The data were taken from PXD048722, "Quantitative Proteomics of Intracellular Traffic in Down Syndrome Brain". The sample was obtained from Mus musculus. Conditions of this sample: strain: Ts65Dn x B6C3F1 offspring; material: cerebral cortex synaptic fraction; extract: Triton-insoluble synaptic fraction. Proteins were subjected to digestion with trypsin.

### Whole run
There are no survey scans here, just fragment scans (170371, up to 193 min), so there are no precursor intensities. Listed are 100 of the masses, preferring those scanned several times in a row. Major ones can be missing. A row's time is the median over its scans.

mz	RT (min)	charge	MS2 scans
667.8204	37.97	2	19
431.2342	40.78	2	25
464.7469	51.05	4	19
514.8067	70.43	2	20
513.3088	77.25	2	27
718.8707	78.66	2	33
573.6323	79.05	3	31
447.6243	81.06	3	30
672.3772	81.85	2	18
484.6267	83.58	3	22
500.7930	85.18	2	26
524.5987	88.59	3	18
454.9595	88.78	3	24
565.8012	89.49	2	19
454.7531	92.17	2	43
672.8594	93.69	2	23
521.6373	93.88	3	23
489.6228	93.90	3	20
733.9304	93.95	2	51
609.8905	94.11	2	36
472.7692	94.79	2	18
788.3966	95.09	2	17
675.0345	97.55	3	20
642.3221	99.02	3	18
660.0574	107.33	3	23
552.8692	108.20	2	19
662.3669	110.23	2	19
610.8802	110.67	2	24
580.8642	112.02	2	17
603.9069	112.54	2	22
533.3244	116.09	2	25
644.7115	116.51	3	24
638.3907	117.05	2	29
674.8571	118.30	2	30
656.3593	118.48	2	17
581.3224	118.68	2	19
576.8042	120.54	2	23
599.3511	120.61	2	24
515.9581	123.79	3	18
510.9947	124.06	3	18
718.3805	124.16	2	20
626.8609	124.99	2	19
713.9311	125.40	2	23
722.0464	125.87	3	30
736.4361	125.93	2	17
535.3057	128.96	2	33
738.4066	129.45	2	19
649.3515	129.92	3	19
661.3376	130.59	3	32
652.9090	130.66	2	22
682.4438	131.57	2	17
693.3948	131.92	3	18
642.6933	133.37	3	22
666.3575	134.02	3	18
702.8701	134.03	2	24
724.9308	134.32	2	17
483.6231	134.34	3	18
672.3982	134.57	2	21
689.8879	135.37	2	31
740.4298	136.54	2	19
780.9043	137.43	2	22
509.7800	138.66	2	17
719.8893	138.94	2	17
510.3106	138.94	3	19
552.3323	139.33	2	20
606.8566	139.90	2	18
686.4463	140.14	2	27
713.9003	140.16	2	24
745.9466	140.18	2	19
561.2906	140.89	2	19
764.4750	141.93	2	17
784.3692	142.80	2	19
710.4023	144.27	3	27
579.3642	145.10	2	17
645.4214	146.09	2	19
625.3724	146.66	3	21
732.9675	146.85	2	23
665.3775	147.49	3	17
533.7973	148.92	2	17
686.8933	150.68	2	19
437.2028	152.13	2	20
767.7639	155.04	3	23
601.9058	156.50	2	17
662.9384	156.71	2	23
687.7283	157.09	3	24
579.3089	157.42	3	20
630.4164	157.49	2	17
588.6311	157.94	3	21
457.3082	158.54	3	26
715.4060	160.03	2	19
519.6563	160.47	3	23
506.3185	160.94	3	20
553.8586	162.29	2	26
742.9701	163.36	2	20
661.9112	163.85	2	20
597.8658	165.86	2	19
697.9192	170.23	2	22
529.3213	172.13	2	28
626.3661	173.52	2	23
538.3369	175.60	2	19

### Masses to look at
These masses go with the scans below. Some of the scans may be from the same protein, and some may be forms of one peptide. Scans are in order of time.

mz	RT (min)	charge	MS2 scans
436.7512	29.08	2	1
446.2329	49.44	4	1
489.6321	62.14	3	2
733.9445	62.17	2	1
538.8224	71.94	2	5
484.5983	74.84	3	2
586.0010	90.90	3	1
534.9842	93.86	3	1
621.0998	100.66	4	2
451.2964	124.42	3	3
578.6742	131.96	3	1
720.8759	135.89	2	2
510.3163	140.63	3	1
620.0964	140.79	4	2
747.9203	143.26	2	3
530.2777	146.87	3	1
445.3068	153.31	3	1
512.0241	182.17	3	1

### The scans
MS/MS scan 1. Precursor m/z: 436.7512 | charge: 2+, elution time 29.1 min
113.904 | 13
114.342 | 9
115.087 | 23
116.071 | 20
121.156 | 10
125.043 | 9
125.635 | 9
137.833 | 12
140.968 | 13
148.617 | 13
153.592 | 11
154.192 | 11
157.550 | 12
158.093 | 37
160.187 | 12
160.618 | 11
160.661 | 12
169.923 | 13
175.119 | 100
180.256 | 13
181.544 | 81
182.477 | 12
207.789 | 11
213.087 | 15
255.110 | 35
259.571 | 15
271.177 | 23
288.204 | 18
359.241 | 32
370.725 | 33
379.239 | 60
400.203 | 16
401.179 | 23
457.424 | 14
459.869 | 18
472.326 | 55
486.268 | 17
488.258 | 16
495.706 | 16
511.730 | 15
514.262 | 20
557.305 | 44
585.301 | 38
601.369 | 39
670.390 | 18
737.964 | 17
Ranking:
  DRELALR, probability 0.99
Ion assignments:
113.904 | 13 <?>
114.342 | 9 <?>
115.087 | 23 <?>
116.071 | 20 <?>
121.156 | 10 <?>
125.043 | 9 <?>
125.635 | 9 <?>
137.833 | 12 <?>
140.968 | 13 <?>
148.617 | 13 <?>
153.592 | 11 <?>
154.192 | 11 <?>
157.550 | 12 <?>
158.093 | 37 <y1-NH3+>
160.187 | 12 <?>
160.618 | 11 <?>
160.661 | 12 <?>
169.923 | 13 <?>
175.119 | 100 <y1+>
180.256 | 13 <?>
181.544 | 81 <?>
182.477 | 12 <?>
207.789 | 11 <?>
213.087 | 15 <?>
255.110 | 35 <b2-NH3+>
259.571 | 15 <?>
271.177 | 23 <y2-NH3+>
288.204 | 18 <y2+>
359.241 | 32 <y3+>
370.725 | 33 <y6-NH3++>
379.239 | 60 <y6++>
400.203 | 16 <?>
401.179 | 23 <b3+>
457.424 | 14 <?>
459.869 | 18 <?>
472.326 | 55 <y4+>
486.268 | 17 <a4+>
488.258 | 16 <?>
495.706 | 16 <?>
511.730 | 15 <?>
514.262 | 20 <b4+>
557.305 | 44 <a5+>
585.301 | 38 <b5+>
601.369 | 39 <y5+>
670.390 | 18 <?>
737.964 | 17 <?>

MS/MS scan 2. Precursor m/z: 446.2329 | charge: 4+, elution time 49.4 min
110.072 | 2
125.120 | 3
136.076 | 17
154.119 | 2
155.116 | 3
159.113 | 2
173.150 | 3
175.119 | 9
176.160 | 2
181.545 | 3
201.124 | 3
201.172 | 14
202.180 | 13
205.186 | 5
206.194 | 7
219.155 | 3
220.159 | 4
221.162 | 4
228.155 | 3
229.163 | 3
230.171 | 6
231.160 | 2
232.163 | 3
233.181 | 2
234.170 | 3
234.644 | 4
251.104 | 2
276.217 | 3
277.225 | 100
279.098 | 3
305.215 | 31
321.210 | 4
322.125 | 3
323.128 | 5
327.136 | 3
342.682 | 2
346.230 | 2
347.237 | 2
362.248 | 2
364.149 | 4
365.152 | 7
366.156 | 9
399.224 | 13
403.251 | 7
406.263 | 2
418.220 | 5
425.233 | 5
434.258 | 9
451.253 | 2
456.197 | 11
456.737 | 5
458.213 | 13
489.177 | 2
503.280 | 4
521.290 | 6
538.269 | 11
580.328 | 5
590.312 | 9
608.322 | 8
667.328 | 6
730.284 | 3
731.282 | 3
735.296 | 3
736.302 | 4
Ranking:
  (tmtpro)-ESSVYDISEHRR, probability 0.99
Ion assignments:
110.072 | 2 <imm(H)>
125.120 | 3 <?>
136.076 | 17 <imm(Y)>
154.119 | 2 <?>
155.116 | 3 <?>
159.113 | 2 <?>
173.150 | 3 <?>
175.119 | 9 <y1+>
176.160 | 2 <?>
181.545 | 3 <?>
201.124 | 3 <?>
201.172 | 14 <?>
202.180 | 13 <?>
205.186 | 5 <?>
206.194 | 7 <?>
219.155 | 3 <?>
220.159 | 4 <?>
221.162 | 4 <?>
228.155 | 3 <?>
229.163 | 3 <?>
230.171 | 6 <?>
231.160 | 2 <?>
232.163 | 3 <?>
233.181 | 2 <?>
234.170 | 3 <?>
234.644 | 4 <y3++>
251.104 | 2 <?>
276.217 | 3 <?>
277.225 | 100 <?>
279.098 | 3 <?>
305.215 | 31 <tag ion>
321.210 | 4 <?>
322.125 | 3 <?>
323.128 | 5 <?>
327.136 | 3 <?>
342.682 | 2 <y5++>
346.230 | 2 <?>
347.237 | 2 <?>
362.248 | 2 <?>
364.149 | 4 <?>
365.152 | 7 <?>
366.156 | 9 <?>
399.224 | 13 <y6++>
403.251 | 7 <?>
406.263 | 2 <a1+>
418.220 | 5 <?>
425.233 | 5 <?>
434.258 | 9 <b1+>
451.253 | 2 <y3-NH3+>
456.197 | 11 <?>
456.737 | 5 <y7++>
458.213 | 13 <?>
489.177 | 2 <?>
503.280 | 4 <b2-H2O+>
521.290 | 6 <b2+>
538.269 | 11 <y8++>
580.328 | 5 <a3+>
590.312 | 9 <b3-H2O+>
608.322 | 8 <b3+>
667.328 | 6 <y5-NH3+>
730.284 | 3 <?>
731.282 | 3 <?>
735.296 | 3 <?>
736.302 | 4 <?>

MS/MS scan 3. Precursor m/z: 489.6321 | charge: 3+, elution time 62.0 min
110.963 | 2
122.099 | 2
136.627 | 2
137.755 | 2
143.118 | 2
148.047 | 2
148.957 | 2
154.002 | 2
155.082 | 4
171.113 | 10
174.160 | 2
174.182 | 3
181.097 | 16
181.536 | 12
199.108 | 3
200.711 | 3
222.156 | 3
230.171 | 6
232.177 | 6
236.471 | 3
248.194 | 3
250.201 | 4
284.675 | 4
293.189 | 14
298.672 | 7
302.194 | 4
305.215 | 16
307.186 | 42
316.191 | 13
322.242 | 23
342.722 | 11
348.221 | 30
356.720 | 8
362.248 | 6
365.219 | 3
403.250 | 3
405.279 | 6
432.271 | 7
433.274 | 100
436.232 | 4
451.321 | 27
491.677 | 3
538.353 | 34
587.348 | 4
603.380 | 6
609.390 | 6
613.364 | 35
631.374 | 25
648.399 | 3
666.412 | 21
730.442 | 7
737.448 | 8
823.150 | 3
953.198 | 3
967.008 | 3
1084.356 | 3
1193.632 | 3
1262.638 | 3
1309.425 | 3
Ranking:
  (tmtpro)-QPTVAGASK(tmtpro), probability 0.99
Ion assignments:
110.963 | 2 <?>
122.099 | 2 <?>
136.627 | 2 <?>
137.755 | 2 <?>
143.118 | 2 <VA-CO internal>
148.047 | 2 <?>
148.957 | 2 <?>
154.002 | 2 <?>
155.082 | 4 <?>
171.113 | 10 <VA internal>
174.160 | 2 <?>
174.182 | 3 <?>
181.097 | 16 <PT-H2O internal>
181.536 | 12 <?>
199.108 | 3 <PT internal>
200.711 | 3 <?>
222.156 | 3 <?>
230.171 | 6 <?>
232.177 | 6 <?>
236.471 | 3 <?>
248.194 | 3 <?>
250.201 | 4 <?>
284.675 | 4 <?>
293.189 | 14 <?>
298.672 | 7 <?>
302.194 | 4 <?>
305.215 | 16 <tag ion>
307.186 | 42 <?>
316.191 | 13 <?>
322.242 | 23 <?>
342.722 | 11 <?>
348.221 | 30 <?>
356.720 | 8 <?>
362.248 | 6 <?>
365.219 | 3 <?>
403.250 | 3 <?>
405.279 | 6 <a1+>
432.271 | 7 <?>
433.274 | 100 <b1+>
436.232 | 4 <?>
451.321 | 27 <y1+>
491.677 | 3 <?>
538.353 | 34 <y2+>
587.348 | 4 <?>
603.380 | 6 <a3+>
609.390 | 6 <y3+>
613.364 | 35 <b3-H2O+>
631.374 | 25 <b3+>
648.399 | 3 <y4-H2O+>
666.412 | 21 <y4+>
730.442 | 7 <b4+>
737.448 | 8 <y5+>
823.150 | 3 <?>
953.198 | 3 <?>
967.008 | 3 <?>
1084.356 | 3 <?>
1193.632 | 3 <?>
1262.638 | 3 <?>
1309.425 | 3 <?>

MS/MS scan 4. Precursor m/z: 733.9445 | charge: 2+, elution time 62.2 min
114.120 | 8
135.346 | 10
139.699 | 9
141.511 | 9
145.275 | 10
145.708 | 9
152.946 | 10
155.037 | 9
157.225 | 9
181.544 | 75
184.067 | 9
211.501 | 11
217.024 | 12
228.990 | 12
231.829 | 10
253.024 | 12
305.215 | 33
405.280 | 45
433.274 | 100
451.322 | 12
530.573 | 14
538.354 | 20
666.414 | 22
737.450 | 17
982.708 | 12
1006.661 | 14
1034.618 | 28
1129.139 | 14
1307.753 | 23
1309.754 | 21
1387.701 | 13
Same neutral mass as scan 3, at another charge and at about the same time. The peaks in common include scan 3's b1+, y1+, y2+, y4+ and y5+.
Ranking:
  (tmtpro)-QPTVAGASK(tmtpro), probability 0.99
Ion assignments:
114.120 | 8 <?>
135.346 | 10 <?>
139.699 | 9 <?>
141.511 | 9 <?>
145.275 | 10 <?>
145.708 | 9 <?>
152.946 | 10 <?>
155.037 | 9 <?>
157.225 | 9 <?>
181.544 | 75 <?>
184.067 | 9 <?>
211.501 | 11 <?>
217.024 | 12 <?>
228.990 | 12 <?>
231.829 | 10 <?>
253.024 | 12 <?>
305.215 | 33 <tag ion>
405.280 | 45 <a1+>
433.274 | 100 <b1+>
451.322 | 12 <y1+>
530.573 | 14 <?>
538.354 | 20 <y2+>
666.414 | 22 <y4+>
737.450 | 17 <y5+>
982.708 | 12 <?>
1006.661 | 14 <?>
1034.618 | 28 <y8+>
1129.139 | 14 <?>
1307.753 | 23 <?>
1309.754 | 21 <?>
1387.701 | 13 <?>

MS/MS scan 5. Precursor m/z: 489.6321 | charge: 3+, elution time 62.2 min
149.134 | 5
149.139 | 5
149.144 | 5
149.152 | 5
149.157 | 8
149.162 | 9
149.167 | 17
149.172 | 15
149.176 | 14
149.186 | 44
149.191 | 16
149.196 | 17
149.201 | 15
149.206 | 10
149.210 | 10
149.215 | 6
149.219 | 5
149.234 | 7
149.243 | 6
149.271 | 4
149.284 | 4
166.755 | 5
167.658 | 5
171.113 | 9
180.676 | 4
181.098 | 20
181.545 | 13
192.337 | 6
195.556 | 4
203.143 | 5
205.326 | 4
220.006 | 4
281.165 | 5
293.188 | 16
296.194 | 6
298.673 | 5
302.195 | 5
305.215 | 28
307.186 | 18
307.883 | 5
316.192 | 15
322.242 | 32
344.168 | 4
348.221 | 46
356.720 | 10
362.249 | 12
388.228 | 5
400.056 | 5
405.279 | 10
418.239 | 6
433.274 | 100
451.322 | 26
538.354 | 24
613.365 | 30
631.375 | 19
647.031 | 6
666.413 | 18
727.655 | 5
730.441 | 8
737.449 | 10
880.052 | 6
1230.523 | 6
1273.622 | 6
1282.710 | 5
The same precursor as scan 3 and at about the same time. Recurring here: scan 3's b1+, b3+, b4+, y1+, y2+, y4+ and y5+.
Ranking:
  (tmtpro)-QPTVAGASK(tmtpro), probability 0.99
Ion assignments:
149.134 | 5 <?>
149.139 | 5 <?>
149.144 | 5 <?>
149.152 | 5 <?>
149.157 | 8 <?>
149.162 | 9 <?>
149.167 | 17 <?>
149.172 | 15 <?>
149.176 | 14 <?>
149.186 | 44 <?>
149.191 | 16 <?>
149.196 | 17 <?>
149.201 | 15 <?>
149.206 | 10 <?>
149.210 | 10 <?>
149.215 | 6 <?>
149.219 | 5 <?>
149.234 | 7 <?>
149.243 | 6 <?>
149.271 | 4 <?>
149.284 | 4 <?>
166.755 | 5 <?>
167.658 | 5 <?>
171.113 | 9 <?>
180.676 | 4 <?>
181.098 | 20 <?>
181.545 | 13 <?>
192.337 | 6 <?>
195.556 | 4 <?>
203.143 | 5 <?>
205.326 | 4 <?>
220.006 | 4 <?>
281.165 | 5 <?>
293.188 | 16 <?>
296.194 | 6 <y3-H2O++>
298.673 | 5 <?>
302.195 | 5 <?>
305.215 | 28 <tag ion>
307.186 | 18 <?>
307.883 | 5 <?>
316.192 | 15 <?>
322.242 | 32 <?>
344.168 | 4 <?>
348.221 | 46 <?>
356.720 | 10 <?>
362.249 | 12 <?>
388.228 | 5 <?>
400.056 | 5 <?>
405.279 | 10 <a1+>
418.239 | 6 <?>
433.274 | 100 <b1+>
451.322 | 26 <y1+>
538.354 | 24 <y2+>
613.365 | 30 <b3-H2O+>
631.375 | 19 <b3+>
647.031 | 6 <?>
666.413 | 18 <y4+>
727.655 | 5 <?>
730.441 | 8 <b4+>
737.449 | 10 <y5+>
880.052 | 6 <?>
1230.523 | 6 <?>
1273.622 | 6 <?>
1282.710 | 5 <?>

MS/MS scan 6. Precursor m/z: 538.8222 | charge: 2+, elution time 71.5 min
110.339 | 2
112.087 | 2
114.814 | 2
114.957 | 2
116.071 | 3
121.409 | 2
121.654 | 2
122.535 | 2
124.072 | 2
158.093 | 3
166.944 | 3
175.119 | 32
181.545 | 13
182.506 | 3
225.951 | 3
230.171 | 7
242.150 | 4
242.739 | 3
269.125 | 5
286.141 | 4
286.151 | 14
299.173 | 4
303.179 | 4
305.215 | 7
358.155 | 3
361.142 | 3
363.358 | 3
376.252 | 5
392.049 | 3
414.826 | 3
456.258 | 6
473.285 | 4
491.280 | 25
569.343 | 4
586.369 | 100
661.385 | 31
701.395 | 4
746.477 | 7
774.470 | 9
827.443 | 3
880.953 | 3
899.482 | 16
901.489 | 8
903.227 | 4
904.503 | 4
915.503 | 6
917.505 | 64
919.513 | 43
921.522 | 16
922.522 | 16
Ranking:
  (tmtpro)-ADLGLQR, probability 0.98
Ion assignments:
110.339 | 2 <?>
112.087 | 2 <imm(R-NH3)>
114.814 | 2 <?>
114.957 | 2 <?>
116.071 | 3 <?>
121.409 | 2 <?>
121.654 | 2 <?>
122.535 | 2 <?>
124.072 | 2 <?>
158.093 | 3 <y1-NH3+>
166.944 | 3 <?>
175.119 | 32 <y1+>
181.545 | 13 <?>
182.506 | 3 <?>
225.951 | 3 <?>
230.171 | 7 <?>
242.150 | 4 <LQ internal>
242.739 | 3 <?>
269.125 | 5 <?>
286.141 | 4 <DLG internal>
286.151 | 14 <y2-NH3+>
299.173 | 4 <GLQ internal>
303.179 | 4 <y2+>
305.215 | 7 <tag ion>
358.155 | 3 <?>
361.142 | 3 <?>
363.358 | 3 <?>
376.252 | 5 <b1+>
392.049 | 3 <?>
414.826 | 3 <?>
456.258 | 6 <y4-NH3+>
473.285 | 4 <y4+>
491.280 | 25 <b2+>
569.343 | 4 <y5-NH3+>
586.369 | 100 <y5+>
661.385 | 31 <b4+>
701.395 | 4 <y6+>
746.477 | 7 <a5+>
774.470 | 9 <b5+>
827.443 | 3 <?>
880.953 | 3 <?>
899.482 | 16 <?>
901.489 | 8 <?>
903.227 | 4 <?>
904.503 | 4 <?>
915.503 | 6 <?>
917.505 | 64 <?>
919.513 | 43 <?>
921.522 | 16 <?>
922.522 | 16 <?>

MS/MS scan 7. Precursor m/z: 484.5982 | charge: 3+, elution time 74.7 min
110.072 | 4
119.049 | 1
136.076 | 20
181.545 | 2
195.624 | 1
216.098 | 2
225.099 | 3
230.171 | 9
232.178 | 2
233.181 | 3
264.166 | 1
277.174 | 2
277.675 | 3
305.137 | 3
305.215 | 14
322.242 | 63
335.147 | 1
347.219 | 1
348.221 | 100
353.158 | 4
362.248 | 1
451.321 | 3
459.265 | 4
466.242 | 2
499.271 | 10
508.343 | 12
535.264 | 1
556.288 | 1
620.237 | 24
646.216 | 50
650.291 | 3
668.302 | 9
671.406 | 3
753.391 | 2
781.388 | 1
Ranking:
  HSQLSDLYGK(tmtpro), probability 0.98
Ion assignments:
110.072 | 4 <imm(H)>
119.049 | 1 <?>
136.076 | 20 <imm(Y)>
181.545 | 2 <?>
195.624 | 1 <?>
216.098 | 2 <?>
225.099 | 3 <b2+>
230.171 | 9 <?>
232.178 | 2 <?>
233.181 | 3 <?>
264.166 | 1 <?>
277.174 | 2 <?>
277.675 | 3 <?>
305.137 | 3 <?>
305.215 | 14 <tag ion>
322.242 | 63 <?>
335.147 | 1 <b3-H2O+>
347.219 | 1 <?>
348.221 | 100 <?>
353.158 | 4 <b3+>
362.248 | 1 <?>
451.321 | 3 <y1+>
459.265 | 4 <?>
466.242 | 2 <b4+>
499.271 | 10 <?>
508.343 | 12 <y2+>
535.264 | 1 <b5-H2O+>
556.288 | 1 <?>
620.237 | 24 <?>
646.216 | 50 <?>
650.291 | 3 <b6-H2O+>
668.302 | 9 <b6+>
671.406 | 3 <y3+>
753.391 | 2 <a7+>
781.388 | 1 <b7+>

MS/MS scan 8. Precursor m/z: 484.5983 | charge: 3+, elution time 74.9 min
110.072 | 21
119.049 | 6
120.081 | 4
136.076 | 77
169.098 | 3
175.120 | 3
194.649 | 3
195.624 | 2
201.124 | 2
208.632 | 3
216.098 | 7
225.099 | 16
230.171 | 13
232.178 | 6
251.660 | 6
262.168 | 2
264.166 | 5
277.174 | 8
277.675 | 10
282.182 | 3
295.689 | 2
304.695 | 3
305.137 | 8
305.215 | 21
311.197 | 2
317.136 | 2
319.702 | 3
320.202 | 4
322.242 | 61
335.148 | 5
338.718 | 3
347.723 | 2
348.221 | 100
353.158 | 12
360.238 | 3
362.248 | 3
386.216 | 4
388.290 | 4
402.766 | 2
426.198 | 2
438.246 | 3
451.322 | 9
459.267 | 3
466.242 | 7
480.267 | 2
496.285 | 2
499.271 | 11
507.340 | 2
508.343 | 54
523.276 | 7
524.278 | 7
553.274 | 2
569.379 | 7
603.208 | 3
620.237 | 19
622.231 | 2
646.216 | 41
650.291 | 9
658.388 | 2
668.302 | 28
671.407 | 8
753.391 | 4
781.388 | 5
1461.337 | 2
The same precursor as scan 7 and at about the same time. The peaks in common include scan 7's b2+, b3+, b4+, b6+, b7+, y1+, y2+ and y3+.
Ranking:
  HSQLSDLYGK(tmtpro), probability 0.99
Ion assignments:
110.072 | 21 <imm(H)>
119.049 | 6 <?>
120.081 | 4 <?>
136.076 | 77 <imm(Y)>
169.098 | 3 <?>
175.120 | 3 <?>
194.649 | 3 <?>
195.624 | 2 <?>
201.124 | 2 <?>
208.632 | 3 <?>
216.098 | 7 <?>
225.099 | 16 <b2+>
230.171 | 13 <?>
232.178 | 6 <?>
251.660 | 6 <?>
262.168 | 2 <?>
264.166 | 5 <?>
277.174 | 8 <?>
277.675 | 10 <?>
282.182 | 3 <?>
295.689 | 2 <?>
304.695 | 3 <?>
305.137 | 8 <?>
305.215 | 21 <tag ion>
311.197 | 2 <?>
317.136 | 2 <?>
319.702 | 3 <?>
320.202 | 4 <?>
322.242 | 61 <?>
335.148 | 5 <b3-H2O+>
338.718 | 3 <?>
347.723 | 2 <?>
348.221 | 100 <?>
353.158 | 12 <b3+>
360.238 | 3 <?>
362.248 | 3 <?>
386.216 | 4 <?>
388.290 | 4 <?>
402.766 | 2 <?>
426.198 | 2 <?>
438.246 | 3 <a4+>
451.322 | 9 <y1+>
459.267 | 3 <?>
466.242 | 7 <b4+>
480.267 | 2 <?>
496.285 | 2 <?>
499.271 | 11 <?>
507.340 | 2 <?>
508.343 | 54 <y2+>
523.276 | 7 <?>
524.278 | 7 <?>
553.274 | 2 <b5+>
569.379 | 7 <?>
603.208 | 3 <?>
620.237 | 19 <?>
622.231 | 2 <?>
646.216 | 41 <?>
650.291 | 9 <b6-H2O+>
658.388 | 2 <?>
668.302 | 28 <b6+>
671.407 | 8 <y3+>
753.391 | 4 <a7+>
781.388 | 5 <b7+>
1461.337 | 2 <?>

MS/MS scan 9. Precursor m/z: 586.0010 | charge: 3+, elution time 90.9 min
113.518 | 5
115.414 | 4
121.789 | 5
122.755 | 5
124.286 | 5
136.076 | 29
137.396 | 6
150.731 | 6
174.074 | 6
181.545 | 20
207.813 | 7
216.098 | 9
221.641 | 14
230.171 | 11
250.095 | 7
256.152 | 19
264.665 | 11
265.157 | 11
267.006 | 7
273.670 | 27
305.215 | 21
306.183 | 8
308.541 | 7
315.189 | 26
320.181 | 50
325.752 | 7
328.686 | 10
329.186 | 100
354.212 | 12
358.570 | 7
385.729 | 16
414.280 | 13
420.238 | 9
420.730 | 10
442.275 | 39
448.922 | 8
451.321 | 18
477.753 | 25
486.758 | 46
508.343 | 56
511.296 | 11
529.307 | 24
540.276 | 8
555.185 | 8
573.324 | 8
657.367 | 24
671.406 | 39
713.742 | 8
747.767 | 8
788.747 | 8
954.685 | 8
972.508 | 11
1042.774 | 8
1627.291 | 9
Relative to scan 8, the neutral mass is about 304.21 Da heavier. The peaks in common include scan 8's y1+, y2+ and y3+. Shifted by that mass: scan 8's b2+ to 529.307, b3+ to 657.367, b6+ to 972.508.
Ranking:
  (tmtpro)-HSQLSDLYGK(tmtpro), probability 0.99
Ion assignments:
113.518 | 5 <?>
115.414 | 4 <?>
121.789 | 5 <?>
122.755 | 5 <?>
124.286 | 5 <?>
136.076 | 29 <imm(Y)>
137.396 | 6 <?>
150.731 | 6 <?>
174.074 | 6 <?>
181.545 | 20 <?>
207.813 | 7 <?>
216.098 | 9 <SQ internal>
221.641 | 14 <b1++>
230.171 | 11 <?>
250.095 | 7 <?>
256.152 | 19 <b2-H2O++>
264.665 | 11 <?>
265.157 | 11 <b2++>
267.006 | 7 <?>
273.670 | 27 <?>
305.215 | 21 <tag ion>
306.183 | 8 <?>
308.541 | 7 <?>
315.189 | 26 <?>
320.181 | 50 <b3-H2O++>
325.752 | 7 <?>
328.686 | 10 <?>
329.186 | 100 <b3++>
354.212 | 12 <?>
358.570 | 7 <?>
385.729 | 16 <b4++>
414.280 | 13 <a1+>
420.238 | 9 <b5-H2O++>
420.730 | 10 <b5-NH3++>
442.275 | 39 <b1+>
448.922 | 8 <?>
451.321 | 18 <y1+>
477.753 | 25 <b6-H2O++>
486.758 | 46 <b6++>
508.343 | 56 <y2+>
511.296 | 11 <b2-H2O+>
529.307 | 24 <b2+>
540.276 | 8 <?>
555.185 | 8 <?>
573.324 | 8 <?>
657.367 | 24 <b3+>
671.406 | 39 <y3+>
713.742 | 8 <?>
747.767 | 8 <?>
788.747 | 8 <?>
954.685 | 8 <?>
972.508 | 11 <b6+>
1042.774 | 8 <?>
1627.291 | 9 <?>

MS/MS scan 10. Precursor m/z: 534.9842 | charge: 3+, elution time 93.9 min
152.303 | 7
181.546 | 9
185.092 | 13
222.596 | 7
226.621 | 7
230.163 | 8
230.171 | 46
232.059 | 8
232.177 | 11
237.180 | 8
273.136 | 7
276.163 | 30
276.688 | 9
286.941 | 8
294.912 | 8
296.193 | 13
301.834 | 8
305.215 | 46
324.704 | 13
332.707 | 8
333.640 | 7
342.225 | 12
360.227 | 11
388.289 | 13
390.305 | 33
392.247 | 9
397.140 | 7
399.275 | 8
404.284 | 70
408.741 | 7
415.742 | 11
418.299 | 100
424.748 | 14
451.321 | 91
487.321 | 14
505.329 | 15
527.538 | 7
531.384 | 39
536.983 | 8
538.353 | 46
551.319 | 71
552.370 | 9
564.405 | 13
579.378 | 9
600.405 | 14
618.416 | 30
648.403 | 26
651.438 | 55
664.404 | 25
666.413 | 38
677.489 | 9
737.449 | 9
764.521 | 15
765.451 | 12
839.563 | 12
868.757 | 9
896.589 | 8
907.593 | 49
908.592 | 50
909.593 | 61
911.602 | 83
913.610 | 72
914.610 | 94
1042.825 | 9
Ranking:
  (tmtpro)-VM(ox)LTTAGGTK(tmtpro), probability 0.99
Ion assignments:
152.303 | 7 <?>
181.546 | 9 <?>
185.092 | 13 <?>
222.596 | 7 <?>
226.621 | 7 <?>
230.163 | 8 <?>
230.171 | 46 <?>
232.059 | 8 <?>
232.177 | 11 <?>
237.180 | 8 <?>
273.136 | 7 <?>
276.163 | 30 <?>
276.688 | 9 <y2++>
286.941 | 8 <?>
294.912 | 8 <?>
296.193 | 13 <y3-H2O++>
301.834 | 8 <?>
305.215 | 46 <tag ion>
324.704 | 13 <y4-H2O++>
332.707 | 8 <?>
333.640 | 7 <?>
342.225 | 12 <?>
360.227 | 11 <y5-H2O++>
388.289 | 13 <?>
390.305 | 33 <?>
392.247 | 9 <?>
397.140 | 7 <?>
399.275 | 8 <?>
404.284 | 70 <b1+>
408.741 | 7 <?>
415.742 | 11 <?>
418.299 | 100 <?>
424.748 | 14 <?>
451.321 | 91 <y1+>
487.321 | 14 <b2-CH4SO+>
505.329 | 15 <?>
527.538 | 7 <?>
531.384 | 39 <?>
536.983 | 8 <?>
538.353 | 46 <?>
551.319 | 71 <b2+>
552.370 | 9 <y2+>
564.405 | 13 <?>
579.378 | 9 <?>
600.405 | 14 <b3-CH4SO+>
618.416 | 30 <?>
648.403 | 26 <y4-H2O+>
651.438 | 55 <?>
664.404 | 25 <b3+>
666.413 | 38 <y4+>
677.489 | 9 <?>
737.449 | 9 <y5+>
764.521 | 15 <?>
765.451 | 12 <b4+>
839.563 | 12 <?>
868.757 | 9 <?>
896.589 | 8 <?>
907.593 | 49 <?>
908.592 | 50 <?>
909.593 | 61 <?>
911.602 | 83 <?>
913.610 | 72 <?>
914.610 | 94 <?>
1042.825 | 9 <?>

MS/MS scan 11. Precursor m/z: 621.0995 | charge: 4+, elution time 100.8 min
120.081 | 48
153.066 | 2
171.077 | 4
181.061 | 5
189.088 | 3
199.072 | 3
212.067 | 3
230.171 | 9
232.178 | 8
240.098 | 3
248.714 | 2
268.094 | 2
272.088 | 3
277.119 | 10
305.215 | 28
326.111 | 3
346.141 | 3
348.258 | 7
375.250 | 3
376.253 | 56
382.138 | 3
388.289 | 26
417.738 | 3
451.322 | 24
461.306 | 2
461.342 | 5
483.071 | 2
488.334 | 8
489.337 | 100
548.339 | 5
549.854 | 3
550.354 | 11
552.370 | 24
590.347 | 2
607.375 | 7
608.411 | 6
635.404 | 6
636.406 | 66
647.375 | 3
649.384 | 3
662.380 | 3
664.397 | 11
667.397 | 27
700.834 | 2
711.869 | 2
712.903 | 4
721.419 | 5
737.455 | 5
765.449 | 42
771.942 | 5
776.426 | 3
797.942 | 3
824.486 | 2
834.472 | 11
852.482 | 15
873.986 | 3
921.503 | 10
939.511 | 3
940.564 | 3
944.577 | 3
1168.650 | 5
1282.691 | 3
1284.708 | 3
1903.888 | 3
Ranking:
  (tmtpro)-ALFESSTNNNK(tmtpro)DTK(tmtpro), probability 0.99
Ion assignments:
120.081 | 48 <imm(F)>
153.066 | 2 <?>
171.077 | 4 <ST-H2O internal>
181.061 | 5 <?>
189.088 | 3 <ST internal>
199.072 | 3 <?>
212.067 | 3 <?>
230.171 | 9 <?>
232.178 | 8 <?>
240.098 | 3 <?>
248.714 | 2 <?>
268.094 | 2 <?>
272.088 | 3 <?>
277.119 | 10 <FE internal>
305.215 | 28 <tag ion>
326.111 | 3 <?>
346.141 | 3 <?>
348.258 | 7 <a1+>
375.250 | 3 <?>
376.253 | 56 <b1+>
382.138 | 3 <?>
388.289 | 26 <?>
417.738 | 3 <?>
451.322 | 24 <y1+>
461.306 | 2 <?>
461.342 | 5 <a2+>
483.071 | 2 <?>
488.334 | 8 <?>
489.337 | 100 <b2+>
548.339 | 5 <K(tmtpro)D internal>
549.854 | 3 <?>
550.354 | 11 <y4++>
552.370 | 24 <y2+>
590.347 | 2 <?>
607.375 | 7 <y5++>
608.411 | 6 <a3+>
635.404 | 6 <?>
636.406 | 66 <b3+>
647.375 | 3 <?>
649.384 | 3 <y3-H2O+>
662.380 | 3 <NK(tmtpro)D internal>
664.397 | 11 <y6++>
667.397 | 27 <y3+>
700.834 | 2 <?>
711.869 | 2 <?>
712.903 | 4 <y7-NH3++>
721.419 | 5 <y7++>
737.455 | 5 <a4+>
765.449 | 42 <b4+>
771.942 | 5 <y8++>
776.426 | 3 <NNK(tmtpro)D internal>
797.942 | 3 <?>
824.486 | 2 <a5+>
834.472 | 11 <b5-H2O+>
852.482 | 15 <b5+>
873.986 | 3 <?>
921.503 | 10 <b6-H2O+>
939.511 | 3 <b6+>
940.564 | 3 <?>
944.577 | 3 <?>
1168.650 | 5 <?>
1282.691 | 3 <?>
1284.708 | 3 <?>
1903.888 | 3 <?>

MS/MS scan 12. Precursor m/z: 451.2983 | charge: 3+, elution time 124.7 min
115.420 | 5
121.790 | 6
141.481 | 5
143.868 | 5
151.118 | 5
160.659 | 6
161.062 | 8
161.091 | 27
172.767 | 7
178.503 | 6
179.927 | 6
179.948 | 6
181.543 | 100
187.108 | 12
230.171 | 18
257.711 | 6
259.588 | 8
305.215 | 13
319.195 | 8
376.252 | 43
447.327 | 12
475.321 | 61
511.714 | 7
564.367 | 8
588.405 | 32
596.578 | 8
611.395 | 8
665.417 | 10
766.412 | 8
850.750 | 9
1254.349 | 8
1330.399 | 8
Ranking:
  (tmtpro)-AVIVDVK(tmtpro), probability 0.80
Ion assignments:
115.420 | 5 <?>
121.790 | 6 <?>
141.481 | 5 <?>
143.868 | 5 <?>
151.118 | 5 <?>
160.659 | 6 <?>
161.062 | 8 <?>
161.091 | 27 <?>
172.767 | 7 <?>
178.503 | 6 <?>
179.927 | 6 <?>
179.948 | 6 <?>
181.543 | 100 <?>
187.108 | 12 <?>
230.171 | 18 <?>
257.711 | 6 <?>
259.588 | 8 <?>
305.215 | 13 <tag ion>
319.195 | 8 <?>
376.252 | 43 <b1+>
447.327 | 12 <a2+>
475.321 | 61 <b2+>
511.714 | 7 <?>
564.367 | 8 <?>
588.405 | 32 <b3+>
596.578 | 8 <?>
611.395 | 8 <?>
665.417 | 10 <y3+>
766.412 | 8 <?>
850.750 | 9 <?>
1254.349 | 8 <?>
1330.399 | 8 <?>

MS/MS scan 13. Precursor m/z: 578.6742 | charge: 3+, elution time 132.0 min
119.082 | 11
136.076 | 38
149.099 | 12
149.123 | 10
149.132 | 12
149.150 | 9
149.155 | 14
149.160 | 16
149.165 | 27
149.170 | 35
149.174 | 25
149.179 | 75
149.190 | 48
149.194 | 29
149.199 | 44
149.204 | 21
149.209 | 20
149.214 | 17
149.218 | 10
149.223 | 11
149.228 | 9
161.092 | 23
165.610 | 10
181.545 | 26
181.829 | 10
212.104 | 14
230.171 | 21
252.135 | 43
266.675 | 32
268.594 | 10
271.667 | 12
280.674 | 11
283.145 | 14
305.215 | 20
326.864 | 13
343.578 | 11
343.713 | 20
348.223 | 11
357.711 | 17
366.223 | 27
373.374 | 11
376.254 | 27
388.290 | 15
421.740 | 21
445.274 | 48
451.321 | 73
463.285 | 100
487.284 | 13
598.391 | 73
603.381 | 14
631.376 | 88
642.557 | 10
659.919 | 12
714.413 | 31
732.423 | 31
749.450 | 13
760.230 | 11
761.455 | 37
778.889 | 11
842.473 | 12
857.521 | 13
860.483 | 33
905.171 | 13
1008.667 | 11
Ranking:
  (tmtpro)-ASPATQIYFK(tmtpro), probability 0.99
Ion assignments:
119.082 | 11 <?>
136.076 | 38 <imm(Y)>
149.099 | 12 <?>
149.123 | 10 <?>
149.132 | 12 <?>
149.150 | 9 <?>
149.155 | 14 <?>
149.160 | 16 <?>
149.165 | 27 <?>
149.170 | 35 <?>
149.174 | 25 <?>
149.179 | 75 <?>
149.190 | 48 <?>
149.194 | 29 <?>
149.199 | 44 <?>
149.204 | 21 <?>
149.209 | 20 <?>
149.214 | 17 <?>
149.218 | 10 <?>
149.223 | 11 <?>
149.228 | 9 <?>
161.092 | 23 <?>
165.610 | 10 <?>
181.545 | 26 <?>
181.829 | 10 <?>
212.104 | 14 <?>
230.171 | 21 <?>
252.135 | 43 <?>
266.675 | 32 <?>
268.594 | 10 <?>
271.667 | 12 <?>
280.674 | 11 <?>
283.145 | 14 <?>
305.215 | 20 <tag ion>
326.864 | 13 <?>
343.578 | 11 <?>
343.713 | 20 <?>
348.223 | 11 <?>
357.711 | 17 <?>
366.223 | 27 <?>
373.374 | 11 <?>
376.254 | 27 <b1+>
388.290 | 15 <?>
421.740 | 21 <?>
445.274 | 48 <b2-H2O+>
451.321 | 73 <y1+>
463.285 | 100 <b2+>
487.284 | 13 <?>
598.391 | 73 <y2+>
603.381 | 14 <a4+>
631.376 | 88 <b4+>
642.557 | 10 <?>
659.919 | 12 <?>
714.413 | 31 <b5-H2O+>
732.423 | 31 <b5+>
749.450 | 13 <?>
760.230 | 11 <?>
761.455 | 37 <y3+>
778.889 | 11 <?>
842.473 | 12 <b6-H2O+>
857.521 | 13 <?>
860.483 | 33 <b6+>
905.171 | 13 <?>
1008.667 | 11 <?>

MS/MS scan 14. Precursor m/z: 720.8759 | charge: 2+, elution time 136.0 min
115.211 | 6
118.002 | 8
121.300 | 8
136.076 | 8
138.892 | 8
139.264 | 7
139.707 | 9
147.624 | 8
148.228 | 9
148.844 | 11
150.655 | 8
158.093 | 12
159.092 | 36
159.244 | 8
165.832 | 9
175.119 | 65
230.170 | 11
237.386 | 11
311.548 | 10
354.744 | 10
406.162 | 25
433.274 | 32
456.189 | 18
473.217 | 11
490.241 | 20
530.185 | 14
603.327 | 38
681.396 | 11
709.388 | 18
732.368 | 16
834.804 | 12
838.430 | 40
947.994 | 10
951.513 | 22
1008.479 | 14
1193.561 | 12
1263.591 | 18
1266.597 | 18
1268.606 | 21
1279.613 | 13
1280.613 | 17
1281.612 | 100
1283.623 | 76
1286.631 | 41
Ranking:
  (tmtpro)-QFEEIWER, probability 0.99
Ion assignments:
115.211 | 6 <?>
118.002 | 8 <?>
121.300 | 8 <?>
136.076 | 8 <?>
138.892 | 8 <?>
139.264 | 7 <?>
139.707 | 9 <?>
147.624 | 8 <?>
148.228 | 9 <?>
148.844 | 11 <?>
150.655 | 8 <?>
158.093 | 12 <y1-NH3+>
159.092 | 36 <imm(W)>
159.244 | 8 <?>
165.832 | 9 <?>
175.119 | 65 <y1+>
230.170 | 11 <?>
237.386 | 11 <?>
311.548 | 10 <?>
354.744 | 10 <?>
406.162 | 25 <FEE internal>
433.274 | 32 <b1+>
456.189 | 18 <?>
473.217 | 11 <y3-NH3+>
490.241 | 20 <y3+>
530.185 | 14 <?>
603.327 | 38 <y4+>
681.396 | 11 <a3+>
709.388 | 18 <b3+>
732.368 | 16 <y5+>
834.804 | 12 <?>
838.430 | 40 <b4+>
947.994 | 10 <?>
951.513 | 22 <b5+>
1008.479 | 14 <y7+>
1193.561 | 12 <?>
1263.591 | 18 <?>
1266.597 | 18 <?>
1268.606 | 21 <?>
1279.613 | 13 <?>
1280.613 | 17 <?>
1281.612 | 100 <?>
1283.623 | 76 <?>
1286.631 | 41 <?>

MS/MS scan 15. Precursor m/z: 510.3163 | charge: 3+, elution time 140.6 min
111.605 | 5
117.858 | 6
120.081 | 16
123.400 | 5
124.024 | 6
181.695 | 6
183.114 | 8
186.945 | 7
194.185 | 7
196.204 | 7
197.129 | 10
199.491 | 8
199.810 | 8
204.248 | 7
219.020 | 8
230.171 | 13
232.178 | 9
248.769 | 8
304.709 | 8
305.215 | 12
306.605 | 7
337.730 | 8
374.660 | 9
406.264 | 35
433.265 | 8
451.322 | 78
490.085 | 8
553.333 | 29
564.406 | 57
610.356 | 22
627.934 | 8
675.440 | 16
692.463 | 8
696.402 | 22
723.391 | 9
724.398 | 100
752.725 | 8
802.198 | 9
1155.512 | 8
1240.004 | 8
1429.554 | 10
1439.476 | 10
Ranking:
  (tmtpro)-TFGNLQLK(tmtpro), probability 0.99
Ion assignments:
111.605 | 5 <?>
117.858 | 6 <?>
120.081 | 16 <imm(F)>
123.400 | 5 <?>
124.024 | 6 <?>
181.695 | 6 <?>
183.114 | 8 <?>
186.945 | 7 <?>
194.185 | 7 <?>
196.204 | 7 <?>
197.129 | 10 <?>
199.491 | 8 <?>
199.810 | 8 <?>
204.248 | 7 <?>
219.020 | 8 <?>
230.171 | 13 <?>
232.178 | 9 <?>
248.769 | 8 <?>
304.709 | 8 <?>
305.215 | 12 <tag ion>
306.605 | 7 <?>
337.730 | 8 <?>
374.660 | 9 <?>
406.264 | 35 <b1+>
433.265 | 8 <?>
451.322 | 78 <y1+>
490.085 | 8 <?>
553.333 | 29 <b2+>
564.406 | 57 <y2+>
610.356 | 22 <b3+>
627.934 | 8 <?>
675.440 | 16 <y3-NH3+>
692.463 | 8 <y3+>
696.402 | 22 <a4+>
723.391 | 9 <?>
724.398 | 100 <b4+>
752.725 | 8 <?>
802.198 | 9 <?>
1155.512 | 8 <?>
1240.004 | 8 <?>
1429.554 | 10 <?>
1439.476 | 10 <?>

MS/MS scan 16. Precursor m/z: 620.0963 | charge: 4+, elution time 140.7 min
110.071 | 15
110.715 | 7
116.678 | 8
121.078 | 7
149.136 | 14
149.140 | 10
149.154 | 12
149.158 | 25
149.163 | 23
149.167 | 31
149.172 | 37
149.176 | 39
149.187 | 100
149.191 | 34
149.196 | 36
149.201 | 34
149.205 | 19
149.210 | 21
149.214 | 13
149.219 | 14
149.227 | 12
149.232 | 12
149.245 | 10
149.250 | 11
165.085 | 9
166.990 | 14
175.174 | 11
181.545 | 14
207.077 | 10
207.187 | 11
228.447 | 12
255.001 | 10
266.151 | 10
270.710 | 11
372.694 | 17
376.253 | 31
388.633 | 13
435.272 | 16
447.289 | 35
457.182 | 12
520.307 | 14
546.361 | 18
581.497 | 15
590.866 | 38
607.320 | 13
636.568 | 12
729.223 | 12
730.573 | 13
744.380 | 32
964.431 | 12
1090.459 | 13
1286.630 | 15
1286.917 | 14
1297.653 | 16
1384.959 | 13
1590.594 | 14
Ranking:
  (tmtpro)-AGSLK(tmtpro)DPLLDDHGDFIR, probability 0.90
Ion assignments:
110.071 | 15 <imm(H)>
110.715 | 7 <?>
116.678 | 8 <?>
121.078 | 7 <?>
149.136 | 14 <?>
149.140 | 10 <?>
149.154 | 12 <?>
149.158 | 25 <?>
149.163 | 23 <?>
149.167 | 31 <?>
149.172 | 37 <?>
149.176 | 39 <?>
149.187 | 100 <?>
149.191 | 34 <?>
149.196 | 36 <?>
149.201 | 34 <?>
149.205 | 19 <?>
149.210 | 21 <?>
149.214 | 13 <?>
149.219 | 14 <?>
149.227 | 12 <?>
149.232 | 12 <?>
149.245 | 10 <?>
149.250 | 11 <?>
165.085 | 9 <?>
166.990 | 14 <?>
175.174 | 11 <?>
181.545 | 14 <?>
207.077 | 10 <?>
207.187 | 11 <?>
228.447 | 12 <?>
255.001 | 10 <?>
266.151 | 10 <?>
270.710 | 11 <?>
372.694 | 17 <y6++>
376.253 | 31 <b1+>
388.633 | 13 <?>
435.272 | 16 <y3+>
447.289 | 35 <?>
457.182 | 12 <?>
520.307 | 14 <b3+>
546.361 | 18 <?>
581.497 | 15 <?>
590.866 | 38 <b6++>
607.320 | 13 <y5+>
636.568 | 12 <?>
729.223 | 12 <?>
730.573 | 13 <?>
744.380 | 32 <y6+>
964.431 | 12 <?>
1090.459 | 13 <?>
1286.630 | 15 <?>
1286.917 | 14 <?>
1297.653 | 16 <y11+>
1384.959 | 13 <?>
1590.594 | 14 <?>

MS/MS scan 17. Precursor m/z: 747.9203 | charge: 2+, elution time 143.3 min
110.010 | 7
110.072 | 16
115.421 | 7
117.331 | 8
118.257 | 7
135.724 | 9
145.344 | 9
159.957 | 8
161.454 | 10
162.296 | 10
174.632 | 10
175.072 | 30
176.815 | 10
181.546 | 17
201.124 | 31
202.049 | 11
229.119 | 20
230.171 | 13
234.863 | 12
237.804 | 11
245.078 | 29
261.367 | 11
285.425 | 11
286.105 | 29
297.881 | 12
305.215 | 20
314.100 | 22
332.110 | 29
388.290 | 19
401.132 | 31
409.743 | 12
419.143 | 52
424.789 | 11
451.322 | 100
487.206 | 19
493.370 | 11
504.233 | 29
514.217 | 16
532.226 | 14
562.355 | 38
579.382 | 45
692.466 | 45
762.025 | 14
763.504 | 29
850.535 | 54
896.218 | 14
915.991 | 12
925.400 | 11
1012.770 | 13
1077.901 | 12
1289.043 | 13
Ranking:
  SSEDLLSALQK(tmtpro), probability 0.99
Ion assignments:
110.010 | 7 <?>
110.072 | 16 <?>
115.421 | 7 <?>
117.331 | 8 <?>
118.257 | 7 <?>
135.724 | 9 <?>
145.344 | 9 <?>
159.957 | 8 <?>
161.454 | 10 <?>
162.296 | 10 <?>
174.632 | 10 <?>
175.072 | 30 <b2+>
176.815 | 10 <?>
181.546 | 17 <?>
201.124 | 31 <LS internal>
202.049 | 11 <?>
229.119 | 20 <DL internal>
230.171 | 13 <?>
234.863 | 12 <?>
237.804 | 11 <?>
245.078 | 29 <ED internal>
261.367 | 11 <?>
285.425 | 11 <?>
286.105 | 29 <b3-H2O+>
297.881 | 12 <?>
305.215 | 20 <tag ion>
314.100 | 22 <SED-H2O internal>
332.110 | 29 <SED internal>
388.290 | 19 <?>
401.132 | 31 <b4-H2O+>
409.743 | 12 <?>
419.143 | 52 <b4+>
424.789 | 11 <?>
451.322 | 100 <y1+>
487.206 | 19 <?>
493.370 | 11 <?>
504.233 | 29 <a5+>
514.217 | 16 <b5-H2O+>
532.226 | 14 <b5+>
562.355 | 38 <y2-NH3+>
579.382 | 45 <y2+>
692.466 | 45 <y3+>
762.025 | 14 <?>
763.504 | 29 <y4+>
850.535 | 54 <y5+>
896.218 | 14 <?>
915.991 | 12 <?>
925.400 | 11 <?>
1012.770 | 13 <?>
1077.901 | 12 <?>
1289.043 | 13 <?>

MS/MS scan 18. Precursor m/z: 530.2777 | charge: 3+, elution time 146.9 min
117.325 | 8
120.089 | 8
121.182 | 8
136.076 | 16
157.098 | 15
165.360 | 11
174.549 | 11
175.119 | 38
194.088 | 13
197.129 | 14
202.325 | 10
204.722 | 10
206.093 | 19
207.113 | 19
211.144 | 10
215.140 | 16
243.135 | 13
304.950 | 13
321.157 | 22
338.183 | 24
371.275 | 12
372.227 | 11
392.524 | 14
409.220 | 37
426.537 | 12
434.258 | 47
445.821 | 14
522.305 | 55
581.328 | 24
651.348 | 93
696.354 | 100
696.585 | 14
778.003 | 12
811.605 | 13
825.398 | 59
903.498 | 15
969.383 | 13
Ranking:
  (tmtpro)-EFDEIELAYR, probability 0.99
Ion assignments:
117.325 | 8 <?>
120.089 | 8 <?>
121.182 | 8 <?>
136.076 | 16 <imm(Y)>
157.098 | 15 <?>
165.360 | 11 <?>
174.549 | 11 <?>
175.119 | 38 <y1+>
194.088 | 13 <?>
197.129 | 14 <?>
202.325 | 10 <?>
204.722 | 10 <?>
206.093 | 19 <?>
207.113 | 19 <?>
211.144 | 10 <?>
215.140 | 16 <EI-CO internal>
243.135 | 13 <EI internal>
304.950 | 13 <?>
321.157 | 22 <y2-NH3+>
338.183 | 24 <y2+>
371.275 | 12 <?>
372.227 | 11 <?>
392.524 | 14 <?>
409.220 | 37 <y3+>
426.537 | 12 <?>
434.258 | 47 <b1+>
445.821 | 14 <?>
522.305 | 55 <y4+>
581.328 | 24 <b2+>
651.348 | 93 <y5+>
696.354 | 100 <b3+>
696.585 | 14 <?>
778.003 | 12 <?>
811.605 | 13 <?>
825.398 | 59 <b4+>
903.498 | 15 <?>
969.383 | 13 <?>

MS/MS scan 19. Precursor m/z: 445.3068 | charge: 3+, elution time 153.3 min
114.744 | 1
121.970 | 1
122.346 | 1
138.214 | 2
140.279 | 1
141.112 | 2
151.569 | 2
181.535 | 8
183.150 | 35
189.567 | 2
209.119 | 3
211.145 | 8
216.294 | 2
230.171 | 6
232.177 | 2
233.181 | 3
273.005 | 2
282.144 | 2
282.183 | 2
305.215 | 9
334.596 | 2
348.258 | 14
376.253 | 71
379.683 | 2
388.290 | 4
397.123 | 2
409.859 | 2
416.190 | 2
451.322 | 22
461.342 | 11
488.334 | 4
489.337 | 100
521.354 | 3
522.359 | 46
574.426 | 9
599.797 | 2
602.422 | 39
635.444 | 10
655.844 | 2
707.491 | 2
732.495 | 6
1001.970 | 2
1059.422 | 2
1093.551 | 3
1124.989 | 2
Ranking:
  (tmtpro)-ALIPLAK(tmtpro), probability 0.98
Ion assignments:
114.744 | 1 <?>
121.970 | 1 <?>
122.346 | 1 <?>
138.214 | 2 <?>
140.279 | 1 <?>
141.112 | 2 <?>
151.569 | 2 <?>
181.535 | 8 <?>
183.150 | 35 <IP-CO internal>
189.567 | 2 <?>
209.119 | 3 <?>
211.145 | 8 <IP internal>
216.294 | 2 <?>
230.171 | 6 <?>
232.177 | 2 <?>
233.181 | 3 <?>
273.005 | 2 <?>
282.144 | 2 <?>
282.183 | 2 <PLA internal>
305.215 | 9 <tag ion>
334.596 | 2 <?>
348.258 | 14 <a1+>
376.253 | 71 <b1+>
379.683 | 2 <?>
388.290 | 4 <?>
397.123 | 2 <?>
409.859 | 2 <?>
416.190 | 2 <?>
451.322 | 22 <y1+>
461.342 | 11 <a2+>
488.334 | 4 <?>
489.337 | 100 <b2+>
521.354 | 3 <?>
522.359 | 46 <y2+>
574.426 | 9 <a3+>
599.797 | 2 <?>
602.422 | 39 <b3+>
635.444 | 10 <y3+>
655.844 | 2 <?>
707.491 | 2 <?>
732.495 | 6 <y4+>
1001.970 | 2 <?>
1059.422 | 2 <?>
1093.551 | 3 <?>
1124.989 | 2 <?>

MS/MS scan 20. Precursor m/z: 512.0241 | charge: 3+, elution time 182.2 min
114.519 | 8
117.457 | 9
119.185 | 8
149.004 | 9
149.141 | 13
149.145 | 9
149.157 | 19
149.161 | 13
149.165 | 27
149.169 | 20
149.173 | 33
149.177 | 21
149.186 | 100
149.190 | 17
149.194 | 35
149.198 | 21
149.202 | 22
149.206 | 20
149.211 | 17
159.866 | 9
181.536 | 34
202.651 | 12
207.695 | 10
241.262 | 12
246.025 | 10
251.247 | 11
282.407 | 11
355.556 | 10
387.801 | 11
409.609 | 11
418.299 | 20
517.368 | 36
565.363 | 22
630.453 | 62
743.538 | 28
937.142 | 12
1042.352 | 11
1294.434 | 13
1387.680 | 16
Ranking:
  (tmtpro)-LVIILLNK(tmtpro), probability 0.80
Ion assignments:
114.519 | 8 <?>
117.457 | 9 <?>
119.185 | 8 <?>
149.004 | 9 <?>
149.141 | 13 <?>
149.145 | 9 <?>
149.157 | 19 <?>
149.161 | 13 <?>
149.165 | 27 <?>
149.169 | 20 <?>
149.173 | 33 <?>
149.177 | 21 <?>
149.186 | 100 <?>
149.190 | 17 <?>
149.194 | 35 <?>
149.198 | 21 <?>
149.202 | 22 <?>
149.206 | 20 <?>
149.211 | 17 <?>
159.866 | 9 <?>
181.536 | 34 <?>
202.651 | 12 <?>
207.695 | 10 <?>
241.262 | 12 <?>
246.025 | 10 <?>
251.247 | 11 <?>
282.407 | 11 <?>
355.556 | 10 <?>
387.801 | 11 <?>
409.609 | 11 <?>
418.299 | 20 <b1+>
517.368 | 36 <b2+>
565.363 | 22 <y2+>
630.453 | 62 <b3+>
743.538 | 28 <b4+>
937.142 | 12 <?>
1042.352 | 11 <?>
1294.434 | 13 <?>
1387.680 | 16 <?>

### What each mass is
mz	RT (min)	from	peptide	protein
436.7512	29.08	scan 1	DRELALR	Myo6
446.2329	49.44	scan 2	(tmtpro)-ESSVYDISEHRR	Grin2b
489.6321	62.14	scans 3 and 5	(tmtpro)-QPTVAGASK(tmtpro)	Grin2b
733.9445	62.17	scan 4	(tmtpro)-QPTVAGASK(tmtpro)	Grin2b
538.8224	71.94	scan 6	(tmtpro)-ADLGLQR	Myo1d
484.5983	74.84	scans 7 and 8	HSQLSDLYGK(tmtpro)	Grin2b
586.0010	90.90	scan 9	(tmtpro)-HSQLSDLYGK(tmtpro)	Grin2b
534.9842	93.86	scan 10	(tmtpro)-VM(ox)LTTAGGTK(tmtpro)	Myo6
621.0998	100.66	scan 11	(tmtpro)-ALFESSTNNNK(tmtpro)DTK(tmtpro)	Myo6
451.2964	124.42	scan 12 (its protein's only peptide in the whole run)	(tmtpro)-AVIVDVK(tmtpro) (uncertain)	Zzef1, if the peptide is right (rests on one peptide)
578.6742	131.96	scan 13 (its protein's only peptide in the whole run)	(tmtpro)-ASPATQIYFK(tmtpro)	Unc5c (rests on one peptide)
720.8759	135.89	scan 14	(tmtpro)-QFEEIWER	Myo6
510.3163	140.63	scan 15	(tmtpro)-TFGNLQLK(tmtpro)	Grin2b
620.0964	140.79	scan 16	(tmtpro)-AGSLK(tmtpro)DPLLDDHGDFIR	Myo6
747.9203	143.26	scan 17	SSEDLLSALQK(tmtpro)	Myo6
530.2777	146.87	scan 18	(tmtpro)-EFDEIELAYR	Grin2b
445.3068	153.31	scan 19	(tmtpro)-ALIPLAK(tmtpro)	Tmem132a
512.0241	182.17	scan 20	(tmtpro)-LVIILLNK(tmtpro) (uncertain)	Grin2b, if the peptide is right

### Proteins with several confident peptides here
- Scans 1, 10, 11, 14, 16 and 17: 6 peptides of Unconventional myosin-VI (Myo6, Q64331). These scans cover residues 303-319, 394-403, 619-632, 905-915, 1009-1015 and 1225-1232 of its 1262 residues.
- Scans 2, 3, 4, 5, 7, 8, 9, 15 and 18: 5 peptides of Glutamate receptor ionotropic, NMDA 2B (Grin2b, Q01097). These scans cover residues 928-939, 969-976, 1032-1041, 1101-1110 and 1406-1414 of its 1482 residues. Scan 20 may belong here too.